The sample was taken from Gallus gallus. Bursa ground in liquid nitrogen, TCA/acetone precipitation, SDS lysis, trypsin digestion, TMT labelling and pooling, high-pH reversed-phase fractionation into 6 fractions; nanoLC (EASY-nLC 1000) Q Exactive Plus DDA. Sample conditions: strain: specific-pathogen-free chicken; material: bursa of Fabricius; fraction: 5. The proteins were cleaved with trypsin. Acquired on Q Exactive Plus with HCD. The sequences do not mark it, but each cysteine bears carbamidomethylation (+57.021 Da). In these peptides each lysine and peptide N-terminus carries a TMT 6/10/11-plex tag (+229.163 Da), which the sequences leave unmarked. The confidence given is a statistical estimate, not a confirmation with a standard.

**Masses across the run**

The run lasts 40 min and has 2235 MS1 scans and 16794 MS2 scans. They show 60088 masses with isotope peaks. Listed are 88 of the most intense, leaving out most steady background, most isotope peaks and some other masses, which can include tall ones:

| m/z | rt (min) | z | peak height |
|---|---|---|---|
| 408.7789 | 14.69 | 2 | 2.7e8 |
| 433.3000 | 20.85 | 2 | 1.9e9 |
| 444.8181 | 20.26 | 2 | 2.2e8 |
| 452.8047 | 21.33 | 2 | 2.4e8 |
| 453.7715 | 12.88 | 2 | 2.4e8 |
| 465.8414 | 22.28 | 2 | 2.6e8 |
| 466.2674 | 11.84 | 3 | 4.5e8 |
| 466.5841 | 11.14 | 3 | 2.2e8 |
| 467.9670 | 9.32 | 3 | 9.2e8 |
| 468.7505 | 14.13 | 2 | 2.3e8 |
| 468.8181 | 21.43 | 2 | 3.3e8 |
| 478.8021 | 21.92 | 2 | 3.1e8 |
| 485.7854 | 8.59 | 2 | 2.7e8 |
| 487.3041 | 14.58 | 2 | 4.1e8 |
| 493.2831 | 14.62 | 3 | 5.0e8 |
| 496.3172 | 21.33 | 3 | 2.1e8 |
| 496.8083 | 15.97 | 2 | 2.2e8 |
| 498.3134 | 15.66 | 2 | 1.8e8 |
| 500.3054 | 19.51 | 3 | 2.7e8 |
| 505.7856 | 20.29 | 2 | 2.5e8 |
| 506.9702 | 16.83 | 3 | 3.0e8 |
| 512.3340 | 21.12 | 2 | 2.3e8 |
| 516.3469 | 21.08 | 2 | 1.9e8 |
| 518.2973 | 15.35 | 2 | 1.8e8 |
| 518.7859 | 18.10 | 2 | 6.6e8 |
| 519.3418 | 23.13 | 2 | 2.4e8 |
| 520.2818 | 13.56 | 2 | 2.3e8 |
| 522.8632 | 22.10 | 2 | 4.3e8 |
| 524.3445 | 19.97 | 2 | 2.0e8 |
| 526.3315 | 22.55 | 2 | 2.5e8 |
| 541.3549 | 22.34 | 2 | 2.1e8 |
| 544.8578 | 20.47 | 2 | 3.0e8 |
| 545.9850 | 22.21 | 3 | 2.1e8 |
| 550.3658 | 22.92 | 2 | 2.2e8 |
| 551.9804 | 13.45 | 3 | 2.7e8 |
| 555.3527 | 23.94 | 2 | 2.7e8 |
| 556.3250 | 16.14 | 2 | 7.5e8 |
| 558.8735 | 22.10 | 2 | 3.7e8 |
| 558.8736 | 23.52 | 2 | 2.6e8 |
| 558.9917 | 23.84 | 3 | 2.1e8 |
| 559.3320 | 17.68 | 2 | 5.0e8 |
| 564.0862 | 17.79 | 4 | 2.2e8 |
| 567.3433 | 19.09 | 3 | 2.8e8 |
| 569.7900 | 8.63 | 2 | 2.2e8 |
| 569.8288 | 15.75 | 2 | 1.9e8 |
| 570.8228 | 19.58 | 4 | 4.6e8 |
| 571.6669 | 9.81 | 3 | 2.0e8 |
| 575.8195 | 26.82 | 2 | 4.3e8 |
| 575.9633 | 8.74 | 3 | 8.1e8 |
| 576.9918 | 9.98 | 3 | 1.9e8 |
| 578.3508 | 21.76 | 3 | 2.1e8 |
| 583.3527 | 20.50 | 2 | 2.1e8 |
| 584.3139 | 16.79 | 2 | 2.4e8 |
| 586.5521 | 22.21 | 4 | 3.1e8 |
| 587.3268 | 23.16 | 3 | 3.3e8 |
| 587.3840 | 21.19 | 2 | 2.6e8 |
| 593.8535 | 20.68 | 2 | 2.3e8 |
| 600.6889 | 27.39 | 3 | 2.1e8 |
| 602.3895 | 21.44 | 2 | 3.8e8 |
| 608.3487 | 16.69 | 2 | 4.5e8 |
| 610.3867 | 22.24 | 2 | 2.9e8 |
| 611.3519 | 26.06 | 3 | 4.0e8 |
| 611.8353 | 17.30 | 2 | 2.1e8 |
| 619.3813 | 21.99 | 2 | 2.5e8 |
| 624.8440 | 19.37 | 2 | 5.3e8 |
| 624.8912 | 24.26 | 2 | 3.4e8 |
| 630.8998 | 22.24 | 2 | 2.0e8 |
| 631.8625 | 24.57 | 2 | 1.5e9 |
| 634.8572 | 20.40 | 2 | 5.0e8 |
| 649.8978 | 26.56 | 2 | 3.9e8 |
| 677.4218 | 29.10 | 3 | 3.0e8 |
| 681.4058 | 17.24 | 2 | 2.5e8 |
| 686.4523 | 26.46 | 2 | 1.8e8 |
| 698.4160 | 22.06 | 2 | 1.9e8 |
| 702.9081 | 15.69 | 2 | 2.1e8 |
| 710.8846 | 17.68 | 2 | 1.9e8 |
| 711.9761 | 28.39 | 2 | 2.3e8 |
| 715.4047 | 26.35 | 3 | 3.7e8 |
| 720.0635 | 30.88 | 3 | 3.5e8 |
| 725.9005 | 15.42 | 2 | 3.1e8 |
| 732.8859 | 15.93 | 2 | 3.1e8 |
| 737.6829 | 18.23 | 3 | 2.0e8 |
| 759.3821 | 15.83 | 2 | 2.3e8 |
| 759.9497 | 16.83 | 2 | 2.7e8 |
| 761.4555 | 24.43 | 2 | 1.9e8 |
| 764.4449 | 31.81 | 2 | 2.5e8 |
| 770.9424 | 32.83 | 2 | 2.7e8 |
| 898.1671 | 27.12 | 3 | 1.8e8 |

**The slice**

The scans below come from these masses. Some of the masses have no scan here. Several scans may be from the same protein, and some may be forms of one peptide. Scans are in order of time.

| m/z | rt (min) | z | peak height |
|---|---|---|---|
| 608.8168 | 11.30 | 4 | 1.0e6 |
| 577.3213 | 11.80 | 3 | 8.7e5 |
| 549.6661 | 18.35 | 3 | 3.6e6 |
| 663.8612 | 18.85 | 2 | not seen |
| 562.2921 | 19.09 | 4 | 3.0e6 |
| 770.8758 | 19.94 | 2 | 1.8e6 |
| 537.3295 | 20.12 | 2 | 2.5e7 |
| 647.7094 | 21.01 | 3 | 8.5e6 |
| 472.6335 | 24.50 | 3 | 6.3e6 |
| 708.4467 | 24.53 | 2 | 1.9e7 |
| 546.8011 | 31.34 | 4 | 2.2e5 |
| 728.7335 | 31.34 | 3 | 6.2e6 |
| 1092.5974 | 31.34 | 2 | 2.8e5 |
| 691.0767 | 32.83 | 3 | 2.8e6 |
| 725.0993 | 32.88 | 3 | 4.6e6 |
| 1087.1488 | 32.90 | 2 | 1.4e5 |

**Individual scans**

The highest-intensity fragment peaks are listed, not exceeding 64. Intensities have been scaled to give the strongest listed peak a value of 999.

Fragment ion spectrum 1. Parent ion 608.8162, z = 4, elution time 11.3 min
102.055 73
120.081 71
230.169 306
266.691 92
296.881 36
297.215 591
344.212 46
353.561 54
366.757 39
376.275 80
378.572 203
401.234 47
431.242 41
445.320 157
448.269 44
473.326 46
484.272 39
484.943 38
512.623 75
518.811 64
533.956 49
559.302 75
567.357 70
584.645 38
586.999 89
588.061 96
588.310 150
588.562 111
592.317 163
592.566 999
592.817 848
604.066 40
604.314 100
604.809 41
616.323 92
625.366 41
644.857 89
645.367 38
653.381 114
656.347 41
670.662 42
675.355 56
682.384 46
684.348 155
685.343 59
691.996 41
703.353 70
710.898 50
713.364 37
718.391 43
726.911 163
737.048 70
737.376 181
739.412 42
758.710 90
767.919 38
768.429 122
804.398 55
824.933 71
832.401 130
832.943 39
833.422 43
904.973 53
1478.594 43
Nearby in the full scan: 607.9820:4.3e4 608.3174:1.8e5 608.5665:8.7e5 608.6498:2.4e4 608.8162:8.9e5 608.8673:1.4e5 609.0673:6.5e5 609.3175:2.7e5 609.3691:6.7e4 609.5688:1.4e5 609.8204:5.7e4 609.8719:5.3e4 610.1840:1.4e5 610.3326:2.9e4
Rank 1: NSQGSEM[Oxidation]FGDEDKRK at M+1 (prob. 99%)
Peak identities:
102.055 73 Imm-E
120.081 71 Imm-F
230.169 306 tag ion
266.691 92 y2^2
296.881 36 unknown
297.215 591 y3^3
344.212 46 b1
353.561 54 unknown
366.757 39 unknown
376.275 80 y1
378.572 203 y5^3
401.234 47 unknown
431.242 41 b2
445.320 157 y3^2
448.269 44 unknown
473.326 46 unknown
484.272 39 unknown
484.943 38 y8^3
512.623 75 unknown
518.811 64 unknown
533.956 49 y9^3
559.302 75 b3
567.357 70 y5^2
584.645 38 unknown
586.999 89 unknown
588.061 96 unknown
588.310 150 unknown
588.562 111 unknown
592.317 163 unknown
592.566 999 precursor-64^4
592.817 848 precursor-64^4 iso1
604.066 40 precursor-18^4
604.314 100 precursor-17^4
604.809 41 unknown
616.323 92 b4
625.366 41 unknown
644.857 89 unknown
645.367 38 unknown
653.381 114 y7^2
656.347 41 unknown
670.662 42 unknown
675.355 56 a5
682.384 46 unknown
684.348 155 unknown
685.343 59 b5-18
691.996 41 unknown
703.353 70 b5
710.898 50 unknown
713.364 37 unknown
718.391 43 unknown
726.911 163 y8^2
737.048 70 unknown
737.376 181 unknown
739.412 42 unknown
758.710 90 unknown
767.919 38 unknown
768.429 122 unknown
804.398 55 a6
824.933 71 unknown
832.401 130 b6
832.943 39 unknown
833.422 43 unknown
904.973 53 unknown
1478.594 43 unknown

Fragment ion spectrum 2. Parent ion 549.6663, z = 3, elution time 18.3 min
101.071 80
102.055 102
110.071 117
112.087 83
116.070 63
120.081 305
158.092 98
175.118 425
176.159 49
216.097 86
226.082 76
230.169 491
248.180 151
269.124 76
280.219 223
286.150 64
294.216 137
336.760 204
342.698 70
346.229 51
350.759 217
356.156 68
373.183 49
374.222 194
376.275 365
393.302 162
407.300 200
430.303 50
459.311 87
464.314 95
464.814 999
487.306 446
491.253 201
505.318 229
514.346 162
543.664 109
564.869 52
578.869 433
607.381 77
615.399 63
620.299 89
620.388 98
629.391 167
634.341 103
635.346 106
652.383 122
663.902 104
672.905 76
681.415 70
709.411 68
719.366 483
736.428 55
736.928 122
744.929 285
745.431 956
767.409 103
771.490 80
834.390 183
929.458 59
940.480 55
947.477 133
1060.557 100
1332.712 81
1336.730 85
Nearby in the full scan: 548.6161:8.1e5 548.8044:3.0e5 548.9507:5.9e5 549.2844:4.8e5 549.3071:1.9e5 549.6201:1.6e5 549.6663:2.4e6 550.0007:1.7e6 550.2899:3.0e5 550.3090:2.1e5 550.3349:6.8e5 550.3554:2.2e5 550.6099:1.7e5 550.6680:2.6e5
Rank 1: KLLDVETSQR (prob. 99%)
Peak identities:
101.071 80 Imm-Q
102.055 102 Imm-E
110.071 117 unknown
112.087 83 Imm-R-17
116.070 63 unknown
120.081 305 unknown
158.092 98 y1-17
175.118 425 y1
176.159 49 unknown
216.097 86 int. SQ
226.082 76 unknown
230.169 491 tag ion
248.180 151 unknown
269.124 76 unknown
280.219 223 unknown
286.150 64 y2-17
294.216 137 b1^2
336.760 204 unknown
342.698 70 unknown
346.229 51 unknown
350.759 217 b2^2
356.156 68 unknown
373.183 49 y3-17
374.222 194 unknown
376.275 365 unknown
393.302 162 unknown
407.300 200 b3^2
430.303 50 unknown
459.311 87 unknown
464.314 95 unknown
464.814 999 b4^2
487.306 446 unknown
491.253 201 y4
505.318 229 unknown
514.346 162 b5^2
543.664 109 precursor-18^3
564.869 52 unknown
578.869 433 b6^2
607.381 77 unknown
615.399 63 unknown
620.299 89 y5
620.388 98 b7-18^2
629.391 167 b7^2
634.341 103 unknown
635.346 106 unknown
652.383 122 unknown
663.902 104 b8-18^2
672.905 76 b8^2
681.415 70 unknown
709.411 68 unknown
719.366 483 y6
736.428 55 unknown
736.928 122 b9^2
744.929 285 unknown
745.431 956 unknown
767.409 103 unknown
771.490 80 unknown
834.390 183 y7
929.458 59 y8-18
940.480 55 unknown
947.477 133 y8
1060.557 100 y9
1332.712 81 unknown
1336.730 85 unknown
Probably mixed in: GSLM[Oxidation]NEDFEK [z=3] - b2 374.222, y1 376.275, b3 487.306, y2 505.318, b4 634.341, y3 652.383, y4 767.409

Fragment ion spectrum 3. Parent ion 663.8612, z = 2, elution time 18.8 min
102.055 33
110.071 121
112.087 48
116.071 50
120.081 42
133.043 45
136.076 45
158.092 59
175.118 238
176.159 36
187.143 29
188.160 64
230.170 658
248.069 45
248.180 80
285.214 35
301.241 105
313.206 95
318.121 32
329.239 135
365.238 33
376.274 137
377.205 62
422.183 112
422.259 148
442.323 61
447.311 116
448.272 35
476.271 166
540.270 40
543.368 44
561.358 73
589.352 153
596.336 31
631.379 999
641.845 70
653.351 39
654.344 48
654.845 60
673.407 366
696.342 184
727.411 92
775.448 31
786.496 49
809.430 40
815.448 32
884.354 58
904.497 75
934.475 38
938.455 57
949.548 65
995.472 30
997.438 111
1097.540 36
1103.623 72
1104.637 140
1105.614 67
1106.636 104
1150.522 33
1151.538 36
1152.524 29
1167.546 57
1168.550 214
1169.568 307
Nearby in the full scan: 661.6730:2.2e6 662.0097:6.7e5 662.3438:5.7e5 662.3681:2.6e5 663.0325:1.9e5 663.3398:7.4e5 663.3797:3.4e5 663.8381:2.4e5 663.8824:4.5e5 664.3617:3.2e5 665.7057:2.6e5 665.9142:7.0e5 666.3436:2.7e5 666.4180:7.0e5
Rank 1: YTSDIETLR (prob. 90%)
Peak identities:
102.055 33 Imm-E
110.071 121 unknown
112.087 48 Imm-R-17
116.071 50 unknown
120.081 42 unknown
133.043 45 unknown
136.076 45 Imm-Y
158.092 59 y1-17
175.118 238 y1
176.159 36 unknown
187.143 29 unknown
188.160 64 unknown
230.170 658 tag ion
248.069 45 unknown
248.180 80 unknown
285.214 35 unknown
301.241 105 unknown
313.206 95 unknown
318.121 32 unknown
329.239 135 unknown
365.238 33 a1
376.274 137 unknown
377.205 62 unknown
422.183 112 unknown
422.259 148 unknown
442.323 61 unknown
447.311 116 unknown
448.272 35 unknown
476.271 166 b2-18
540.270 40 unknown
543.368 44 unknown
561.358 73 unknown
589.352 153 unknown
596.336 31 unknown
631.379 999 y5
641.845 70 unknown
653.351 39 unknown
654.344 48 unknown
654.845 60 precursor-18^2
673.407 366 unknown
696.342 184 b4
727.411 92 unknown
775.448 31 unknown
786.496 49 unknown
809.430 40 b5
815.448 32 unknown
884.354 58 unknown
904.497 75 unknown
934.475 38 y8
938.455 57 b6
949.548 65 unknown
995.472 30 unknown
997.438 111 unknown
1097.540 36 unknown
1103.623 72 unknown
1104.637 140 unknown
1105.614 67 unknown
1106.636 104 unknown
1150.522 33 unknown
1151.538 36 unknown
1152.524 29 unknown
1167.546 57 unknown
1168.550 214 unknown
1169.568 307 unknown
Probably mixed in: VLTMTESCR [z=2] - y3 422.183, b2 442.323, b3 543.368, b6 904.497, y8 997.438

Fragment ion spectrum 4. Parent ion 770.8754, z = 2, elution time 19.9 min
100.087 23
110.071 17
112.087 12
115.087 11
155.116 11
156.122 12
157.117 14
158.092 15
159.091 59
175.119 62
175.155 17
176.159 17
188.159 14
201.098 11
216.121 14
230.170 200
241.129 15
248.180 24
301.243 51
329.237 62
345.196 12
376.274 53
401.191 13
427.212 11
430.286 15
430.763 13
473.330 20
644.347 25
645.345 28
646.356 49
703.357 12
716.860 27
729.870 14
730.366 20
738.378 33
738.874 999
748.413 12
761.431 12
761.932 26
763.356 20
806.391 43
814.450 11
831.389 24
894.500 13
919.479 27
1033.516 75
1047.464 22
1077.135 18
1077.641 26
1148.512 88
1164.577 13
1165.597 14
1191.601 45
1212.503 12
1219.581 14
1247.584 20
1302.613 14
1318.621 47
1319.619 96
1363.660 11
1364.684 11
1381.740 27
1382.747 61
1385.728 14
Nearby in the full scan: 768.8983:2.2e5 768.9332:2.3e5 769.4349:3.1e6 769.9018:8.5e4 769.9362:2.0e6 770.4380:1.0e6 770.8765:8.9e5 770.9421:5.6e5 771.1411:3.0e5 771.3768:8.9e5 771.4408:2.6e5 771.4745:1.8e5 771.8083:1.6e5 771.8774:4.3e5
Rank 1: VTSECLNWM[Oxidation]R (prob. 99%)
Peak identities:
100.087 23 unknown
110.071 17 unknown
112.087 12 Imm-R-17
115.087 11 unknown
155.116 11 unknown
156.122 12 unknown
157.117 14 unknown
158.092 15 y1-17
159.091 59 Imm-W
175.119 62 y1
175.155 17 unknown
176.159 17 unknown
188.159 14 unknown
201.098 11 unknown
216.121 14 unknown
230.170 200 tag ion
241.129 15 unknown
248.180 24 unknown
301.243 51 a1
329.237 62 b1
345.196 12 unknown
376.274 53 unknown
401.191 13 unknown
427.212 11 unknown
430.286 15 b2
430.763 13 unknown
473.330 20 unknown
644.347 25 unknown
645.345 28 unknown
646.356 49 b4
703.357 12 unknown
716.860 27 unknown
729.870 14 unknown
730.366 20 unknown
738.378 33 unknown
738.874 999 precursor-64^2
748.413 12 unknown
761.431 12 unknown
761.932 26 unknown
763.356 20 unknown
806.391 43 b5
814.450 11 unknown
831.389 24 y6-64
894.500 13 unknown
919.479 27 b6
1033.516 75 b7
1047.464 22 y8-64
1077.135 18 unknown
1077.641 26 unknown
1148.512 88 y9-64
1164.577 13 unknown
1165.597 14 unknown
1191.601 45 a8
1212.503 12 y9
1219.581 14 b8
1247.584 20 unknown
1302.613 14 unknown
1318.621 47 unknown
1319.619 96 unknown
1363.660 11 unknown
1364.684 11 unknown
1381.740 27 unknown
1382.747 61 unknown
1385.728 14 unknown

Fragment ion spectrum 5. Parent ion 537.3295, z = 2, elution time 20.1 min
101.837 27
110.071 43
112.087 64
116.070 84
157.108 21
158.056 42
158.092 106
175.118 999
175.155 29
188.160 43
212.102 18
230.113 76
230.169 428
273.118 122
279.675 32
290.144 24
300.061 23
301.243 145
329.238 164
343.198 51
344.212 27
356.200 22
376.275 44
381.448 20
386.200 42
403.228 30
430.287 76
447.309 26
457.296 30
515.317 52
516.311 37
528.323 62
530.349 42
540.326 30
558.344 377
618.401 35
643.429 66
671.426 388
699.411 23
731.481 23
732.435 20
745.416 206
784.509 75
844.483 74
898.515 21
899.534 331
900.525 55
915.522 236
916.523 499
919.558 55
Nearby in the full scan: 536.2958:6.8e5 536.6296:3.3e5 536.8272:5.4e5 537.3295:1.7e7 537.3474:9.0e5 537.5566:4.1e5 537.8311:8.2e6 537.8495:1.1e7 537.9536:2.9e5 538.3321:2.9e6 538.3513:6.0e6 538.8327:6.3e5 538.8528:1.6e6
Rank 1: VTQLIDR (prob. 99%)
Peak identities:
101.837 27 unknown
110.071 43 unknown
112.087 64 Imm-R-17
116.070 84 unknown
157.108 21 y1-18
158.056 42 unknown
158.092 106 y1-17
175.118 999 y1
175.155 29 unknown
188.160 43 unknown
212.102 18 int. TQ-18
230.113 76 int. TQ
230.169 428 tag ion
273.118 122 y2-17
279.675 32 unknown
290.144 24 y2
300.061 23 unknown
301.243 145 a1
329.238 164 b1
343.198 51 int. TQL
344.212 27 unknown
356.200 22 unknown
376.275 44 unknown
381.448 20 unknown
386.200 42 y3-17
403.228 30 y3
430.287 76 b2
447.309 26 unknown
457.296 30 unknown
515.317 52 unknown
516.311 37 y4
528.323 62 precursor-18^2
530.349 42 a3
540.326 30 b3-18
558.344 377 b3
618.401 35 unknown
643.429 66 a4
671.426 388 b4
699.411 23 unknown
731.481 23 unknown
732.435 20 unknown
745.416 206 y6
784.509 75 b5
844.483 74 unknown
898.515 21 unknown
899.534 331 b6
900.525 55 unknown
915.522 236 unknown
916.523 499 unknown
919.558 55 unknown

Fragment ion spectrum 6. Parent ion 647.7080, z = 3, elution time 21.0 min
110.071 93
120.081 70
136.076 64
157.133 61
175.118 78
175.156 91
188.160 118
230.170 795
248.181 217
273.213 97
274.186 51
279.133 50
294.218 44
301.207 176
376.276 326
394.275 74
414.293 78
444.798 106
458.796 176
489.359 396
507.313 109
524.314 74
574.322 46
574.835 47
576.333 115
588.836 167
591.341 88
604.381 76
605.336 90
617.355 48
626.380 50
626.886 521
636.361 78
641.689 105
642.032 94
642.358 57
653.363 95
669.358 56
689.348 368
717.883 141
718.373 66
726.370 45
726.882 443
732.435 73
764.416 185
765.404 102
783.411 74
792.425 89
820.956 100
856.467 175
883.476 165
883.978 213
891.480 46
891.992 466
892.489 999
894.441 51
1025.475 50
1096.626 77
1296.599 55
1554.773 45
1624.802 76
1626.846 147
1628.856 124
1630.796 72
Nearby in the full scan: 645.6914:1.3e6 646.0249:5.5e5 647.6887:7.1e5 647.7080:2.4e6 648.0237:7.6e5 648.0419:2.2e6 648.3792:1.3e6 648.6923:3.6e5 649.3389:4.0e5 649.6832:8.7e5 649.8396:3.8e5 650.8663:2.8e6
Rank 1: ALCDYKQDLK (prob. 99%)
Peak identities:
110.071 93 unknown
120.081 70 unknown
136.076 64 Imm-Y
157.133 61 unknown
175.118 78 unknown
175.156 91 unknown
188.160 118 unknown
230.170 795 tag ion
248.181 217 unknown
273.213 97 a1
274.186 51 unknown
279.133 50 unknown
294.218 44 unknown
301.207 176 b1
376.276 326 y1
394.275 74 unknown
414.293 78 b2
444.798 106 unknown
458.796 176 unknown
489.359 396 y2
507.313 109 unknown
524.314 74 unknown
574.322 46 b3
574.835 47 unknown
576.333 115 unknown
588.836 167 unknown
591.341 88 unknown
604.381 76 y3
605.336 90 b6^2
617.355 48 unknown
626.380 50 unknown
626.886 521 y6^2
636.361 78 unknown
641.689 105 unknown
642.032 94 precursor-17^3
642.358 57 unknown
653.363 95 unknown
669.358 56 unknown
689.348 368 b4
717.883 141 b8-18^2
718.373 66 b8-17^2
726.370 45 unknown
726.882 443 b8^2
732.435 73 unknown
764.416 185 y8^2
765.404 102 unknown
783.411 74 unknown
792.425 89 unknown
820.956 100 y9^2
856.467 175 unknown
883.476 165 unknown
883.978 213 unknown
891.480 46 unknown
891.992 466 unknown
892.489 999 unknown
894.441 51 unknown
1025.475 50 unknown
1096.626 77 unknown
1296.599 55 unknown
1554.773 45 unknown
1624.802 76 unknown
1626.846 147 unknown
1628.856 124 unknown
1630.796 72 unknown

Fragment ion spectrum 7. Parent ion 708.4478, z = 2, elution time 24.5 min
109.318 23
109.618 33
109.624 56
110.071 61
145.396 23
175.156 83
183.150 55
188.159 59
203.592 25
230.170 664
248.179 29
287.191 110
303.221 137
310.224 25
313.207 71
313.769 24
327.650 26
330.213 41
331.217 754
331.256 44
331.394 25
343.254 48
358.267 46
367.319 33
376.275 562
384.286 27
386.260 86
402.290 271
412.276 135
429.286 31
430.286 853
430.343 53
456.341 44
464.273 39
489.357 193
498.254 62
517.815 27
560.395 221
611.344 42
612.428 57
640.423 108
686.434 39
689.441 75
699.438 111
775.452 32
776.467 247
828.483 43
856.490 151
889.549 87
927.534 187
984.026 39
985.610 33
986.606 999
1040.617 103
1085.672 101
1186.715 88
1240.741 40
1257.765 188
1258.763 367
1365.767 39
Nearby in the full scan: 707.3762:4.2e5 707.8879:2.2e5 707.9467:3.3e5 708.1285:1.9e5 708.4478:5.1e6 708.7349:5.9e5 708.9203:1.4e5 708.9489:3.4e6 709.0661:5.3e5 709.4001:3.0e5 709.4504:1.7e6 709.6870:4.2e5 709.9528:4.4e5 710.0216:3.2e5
Rank 1: TVPLSEAIK (prob. 99%)
Peak identities:
109.318 23 unknown
109.618 33 unknown
109.624 56 unknown
110.071 61 unknown
145.396 23 unknown
175.156 83 unknown
183.150 55 unknown
188.159 59 unknown
203.592 25 unknown
230.170 664 tag ion
248.179 29 unknown
287.191 110 unknown
303.221 137 a1
310.224 25 unknown
313.207 71 unknown
313.769 24 unknown
327.650 26 unknown
330.213 41 unknown
331.217 754 b1
331.256 44 unknown
331.394 25 unknown
343.254 48 unknown
358.267 46 y1-18
367.319 33 unknown
376.275 562 y1
384.286 27 unknown
386.260 86 unknown
402.290 271 a2
412.276 135 b2-18
429.286 31 unknown
430.286 853 b2
430.343 53 unknown
456.341 44 unknown
464.273 39 unknown
489.357 193 y2
498.254 62 int. PLSEA
517.815 27 unknown
560.395 221 y3
611.344 42 unknown
612.428 57 a4
640.423 108 b4
686.434 39 unknown
689.441 75 y4
699.438 111 precursor-18^2
775.452 32 unknown
776.467 247 y5
828.483 43 unknown
856.490 151 b6
889.549 87 y6
927.534 187 b7
984.026 39 unknown
985.610 33 unknown
986.606 999 y7
1040.617 103 b8
1085.672 101 y8
1186.715 88 unknown
1240.741 40 unknown
1257.765 188 unknown
1258.763 367 unknown
1365.767 39 unknown

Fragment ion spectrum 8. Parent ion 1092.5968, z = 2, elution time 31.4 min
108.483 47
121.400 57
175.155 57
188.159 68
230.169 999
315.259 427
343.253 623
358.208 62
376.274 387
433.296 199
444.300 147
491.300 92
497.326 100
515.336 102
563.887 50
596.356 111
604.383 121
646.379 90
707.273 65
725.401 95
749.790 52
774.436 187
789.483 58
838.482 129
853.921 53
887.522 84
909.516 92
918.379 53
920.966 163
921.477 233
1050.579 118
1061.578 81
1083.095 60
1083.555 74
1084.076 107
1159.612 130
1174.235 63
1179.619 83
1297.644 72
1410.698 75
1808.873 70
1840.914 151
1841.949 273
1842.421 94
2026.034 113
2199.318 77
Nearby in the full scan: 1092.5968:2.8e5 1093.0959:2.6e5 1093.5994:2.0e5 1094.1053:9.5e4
Rank 1: ITAMQLYECQLIDK (prob. 99%)
Peak identities:
108.483 47 unknown
121.400 57 unknown
175.155 57 unknown
188.159 68 unknown
230.169 999 tag ion
315.259 427 a1
343.253 623 b1
358.208 62 unknown
376.274 387 y1
433.296 199 unknown
444.300 147 b2
491.300 92 y2
497.326 100 b3-18
515.336 102 b3
563.887 50 unknown
596.356 111 unknown
604.383 121 y3
646.379 90 b4
707.273 65 unknown
725.401 95 unknown
749.790 52 unknown
774.436 187 b5
789.483 58 unknown
838.482 129 unknown
853.921 53 unknown
887.522 84 b6
909.516 92 unknown
918.379 53 unknown
920.966 163 unknown
921.477 233 y13^2
1050.579 118 b7
1061.578 81 unknown
1083.095 60 unknown
1083.555 74 unknown
1084.076 107 precursor-17^2
1159.612 130 unknown
1174.235 63 unknown
1179.619 83 b8
1297.644 72 y8
1410.698 75 unknown
1808.873 70 unknown
1840.914 151 unknown
1841.949 273 y13
1842.421 94 unknown
2026.034 113 unknown
2199.318 77 unknown

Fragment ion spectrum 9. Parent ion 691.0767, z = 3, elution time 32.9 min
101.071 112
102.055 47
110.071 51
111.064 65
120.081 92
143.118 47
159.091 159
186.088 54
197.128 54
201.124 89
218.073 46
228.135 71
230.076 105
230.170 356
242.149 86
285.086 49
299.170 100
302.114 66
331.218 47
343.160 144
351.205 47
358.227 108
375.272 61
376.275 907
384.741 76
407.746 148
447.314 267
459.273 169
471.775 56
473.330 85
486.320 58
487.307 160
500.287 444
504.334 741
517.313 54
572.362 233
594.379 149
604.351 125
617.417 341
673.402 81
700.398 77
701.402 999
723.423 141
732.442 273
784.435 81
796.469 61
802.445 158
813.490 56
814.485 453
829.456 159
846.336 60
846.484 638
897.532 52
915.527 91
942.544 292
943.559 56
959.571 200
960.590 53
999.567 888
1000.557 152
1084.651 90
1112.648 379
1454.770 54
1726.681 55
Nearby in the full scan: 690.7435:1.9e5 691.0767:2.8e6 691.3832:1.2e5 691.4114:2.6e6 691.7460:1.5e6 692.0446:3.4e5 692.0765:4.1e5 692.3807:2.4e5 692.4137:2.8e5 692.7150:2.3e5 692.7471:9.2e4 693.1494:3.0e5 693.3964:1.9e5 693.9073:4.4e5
Rank 1: QTLELQGLINDLQK (prob. 99%)
Peak identities:
101.071 112 Imm-Q
102.055 47 Imm-E
110.071 51 unknown
111.064 65 unknown
120.081 92 unknown
143.118 47 unknown
159.091 159 unknown
186.088 54 int. QG
197.128 54 unknown
201.124 89 unknown
218.073 46 unknown
228.135 71 int. IN
230.076 105 int. ND
230.170 356 tag ion
242.149 86 int. LQ
285.086 49 unknown
299.170 100 int. LQG
302.114 66 unknown
331.218 47 unknown
343.160 144 int. IND
351.205 47 unknown
358.227 108 b1
375.272 61 unknown
376.275 907 y1
384.741 76 unknown
407.746 148 unknown
447.314 267 unknown
459.273 169 b2
471.775 56 y6-17^2
473.330 85 unknown
486.320 58 y2-18
487.307 160 y2-17
500.287 444 unknown
504.334 741 y2
517.313 54 unknown
572.362 233 b3
594.379 149 unknown
604.351 125 unknown
617.417 341 y3
673.402 81 a4
700.398 77 unknown
701.402 999 b4
723.423 141 unknown
732.442 273 y4
784.435 81 unknown
796.469 61 b5-18
802.445 158 unknown
813.490 56 unknown
814.485 453 b5
829.456 159 y5-17
846.336 60 unknown
846.484 638 y5
897.532 52 unknown
915.527 91 unknown
942.544 292 b6
943.559 56 unknown
959.571 200 y6
960.590 53 unknown
999.567 888 b7
1000.557 152 unknown
1084.651 90 a8
1112.648 379 b8
1454.770 54 unknown
1726.681 55 unknown

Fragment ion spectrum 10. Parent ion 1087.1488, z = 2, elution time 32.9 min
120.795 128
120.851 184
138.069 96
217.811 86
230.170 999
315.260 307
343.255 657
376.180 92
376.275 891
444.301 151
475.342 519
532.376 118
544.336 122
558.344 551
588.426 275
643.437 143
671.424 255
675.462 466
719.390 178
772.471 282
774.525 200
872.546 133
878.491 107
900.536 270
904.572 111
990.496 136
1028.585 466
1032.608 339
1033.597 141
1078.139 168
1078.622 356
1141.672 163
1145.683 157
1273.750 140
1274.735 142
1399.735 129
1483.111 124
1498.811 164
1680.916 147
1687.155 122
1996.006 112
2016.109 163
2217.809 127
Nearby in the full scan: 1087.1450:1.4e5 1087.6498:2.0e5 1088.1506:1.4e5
Rank 1: ITNLTQQIEEVSIVK (prob. 99%)
Peak identities:
120.795 128 unknown
120.851 184 unknown
138.069 96 unknown
217.811 86 unknown
230.170 999 tag ion
315.260 307 a1
343.255 657 b1
376.180 92 unknown
376.275 891 y1
444.301 151 b2
475.342 519 y2
532.376 118 unknown
544.336 122 unknown
558.344 551 b3
588.426 275 y3
643.437 143 unknown
671.424 255 b4
675.462 466 y4
719.390 178 unknown
772.471 282 b5
774.525 200 y5
872.546 133 unknown
878.491 107 unknown
900.536 270 b6
904.572 111 unknown
990.496 136 unknown
1028.585 466 b7
1032.608 339 y7
1033.597 141 unknown
1078.139 168 precursor-18^2
1078.622 356 precursor-17^2
1141.672 163 b8
1145.683 157 y8
1273.750 140 y9
1274.735 142 unknown
1399.735 129 b10
1483.111 124 unknown
1498.811 164 b11
1680.916 147 b13-18
1687.155 122 unknown
1996.006 112 unknown
2016.109 163 unknown
2217.809 127 unknown

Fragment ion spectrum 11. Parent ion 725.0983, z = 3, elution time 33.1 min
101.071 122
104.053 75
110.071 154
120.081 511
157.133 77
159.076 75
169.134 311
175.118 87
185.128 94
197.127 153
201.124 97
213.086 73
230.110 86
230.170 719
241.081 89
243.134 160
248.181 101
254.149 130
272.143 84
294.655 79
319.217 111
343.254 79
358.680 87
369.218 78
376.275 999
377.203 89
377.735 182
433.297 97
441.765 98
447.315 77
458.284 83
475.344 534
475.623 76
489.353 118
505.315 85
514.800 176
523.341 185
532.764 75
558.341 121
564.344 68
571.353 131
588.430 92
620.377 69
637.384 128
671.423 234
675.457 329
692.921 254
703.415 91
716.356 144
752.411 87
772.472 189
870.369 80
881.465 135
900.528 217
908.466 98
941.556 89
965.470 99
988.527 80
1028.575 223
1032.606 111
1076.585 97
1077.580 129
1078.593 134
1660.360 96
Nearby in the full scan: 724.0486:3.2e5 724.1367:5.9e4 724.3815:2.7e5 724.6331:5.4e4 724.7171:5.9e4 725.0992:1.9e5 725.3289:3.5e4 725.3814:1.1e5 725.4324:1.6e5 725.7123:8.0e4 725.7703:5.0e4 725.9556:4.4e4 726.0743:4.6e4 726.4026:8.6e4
Same neutral mass as scan 10, at another charge and at about the same time. The peaks in common include scan 10's b5, b6, b7, y1, y2, y3, y4 and y7.
Rank 1: ITNLTQQIEEVSIVK (prob. 99%)
Peak identities:
101.071 122 Imm-Q
104.053 75 unknown
110.071 154 unknown
120.081 511 unknown
157.133 77 unknown
159.076 75 unknown
169.134 311 unknown
175.118 87 unknown
185.128 94 unknown
197.127 153 unknown
201.124 97 unknown
213.086 73 unknown
230.110 86 unknown
230.170 719 tag ion
241.081 89 unknown
243.134 160 unknown
248.181 101 unknown
254.149 130 unknown
272.143 84 unknown
294.655 79 unknown
319.217 111 unknown
343.254 79 b1
358.680 87 unknown
369.218 78 unknown
376.275 999 y1
377.203 89 unknown
377.735 182 unknown
433.297 97 unknown
441.765 98 unknown
447.315 77 unknown
458.284 83 unknown
475.344 534 y2
475.623 76 unknown
489.353 118 unknown
505.315 85 unknown
514.800 176 unknown
523.341 185 unknown
532.764 75 unknown
558.341 121 b3
564.344 68 y8-18^2
571.353 131 unknown
588.430 92 y3
620.377 69 unknown
637.384 128 y9^2
671.423 234 b4
675.457 329 y4
692.921 254 unknown
703.415 91 unknown
716.356 144 unknown
752.411 87 unknown
772.472 189 b5
870.369 80 unknown
881.465 135 unknown
900.528 217 b6
908.466 98 unknown
941.556 89 unknown
965.470 99 unknown
988.527 80 unknown
1028.575 223 b7
1032.606 111 y7
1076.585 97 unknown
1077.580 129 unknown
1078.593 134 unknown
1660.360 96 unknown

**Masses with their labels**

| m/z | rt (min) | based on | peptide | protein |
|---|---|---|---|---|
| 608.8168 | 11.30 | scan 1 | NSQGSEM[Oxidation]FGDEDKRK at M+1 | DSP |
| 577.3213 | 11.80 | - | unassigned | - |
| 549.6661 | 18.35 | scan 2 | KLLDVETSQR | DSP |
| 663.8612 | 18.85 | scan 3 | YTSDIETLR | DSP |
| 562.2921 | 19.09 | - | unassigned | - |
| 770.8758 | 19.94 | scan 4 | VTSECLNWM[Oxidation]R | DSP |
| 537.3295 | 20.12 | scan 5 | VTQLIDR | DSP |
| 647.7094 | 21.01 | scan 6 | ALCDYKQDLK | DSP |
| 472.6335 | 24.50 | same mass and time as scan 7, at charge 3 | TVPLSEAIK | DSP |
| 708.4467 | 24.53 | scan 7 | TVPLSEAIK | DSP |
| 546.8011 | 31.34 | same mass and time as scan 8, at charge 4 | ITAMQLYECQLIDK | DSP |
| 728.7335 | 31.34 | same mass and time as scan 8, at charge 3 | ITAMQLYECQLIDK | DSP |
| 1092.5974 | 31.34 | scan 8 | ITAMQLYECQLIDK | DSP |
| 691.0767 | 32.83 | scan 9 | QTLELQGLINDLQK | DSP |
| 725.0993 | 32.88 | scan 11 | ITNLTQQIEEVSIVK | DSP |
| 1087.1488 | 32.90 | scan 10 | ITNLTQQIEEVSIVK | DSP |

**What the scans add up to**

- Scans 1, 2, 3, 4, 5, 6, 7, 8, 9, 10 and 11: 10 peptides of Desmoplakin (DSP, A0A8V0Y884). These scans cover residues 194-203, 472-481, 600-614, 865-871, 1493-1502, 1617-1631, 1662-1670, 1766-1779, 1979-1992 and 2108-2116 of its 2861 residues.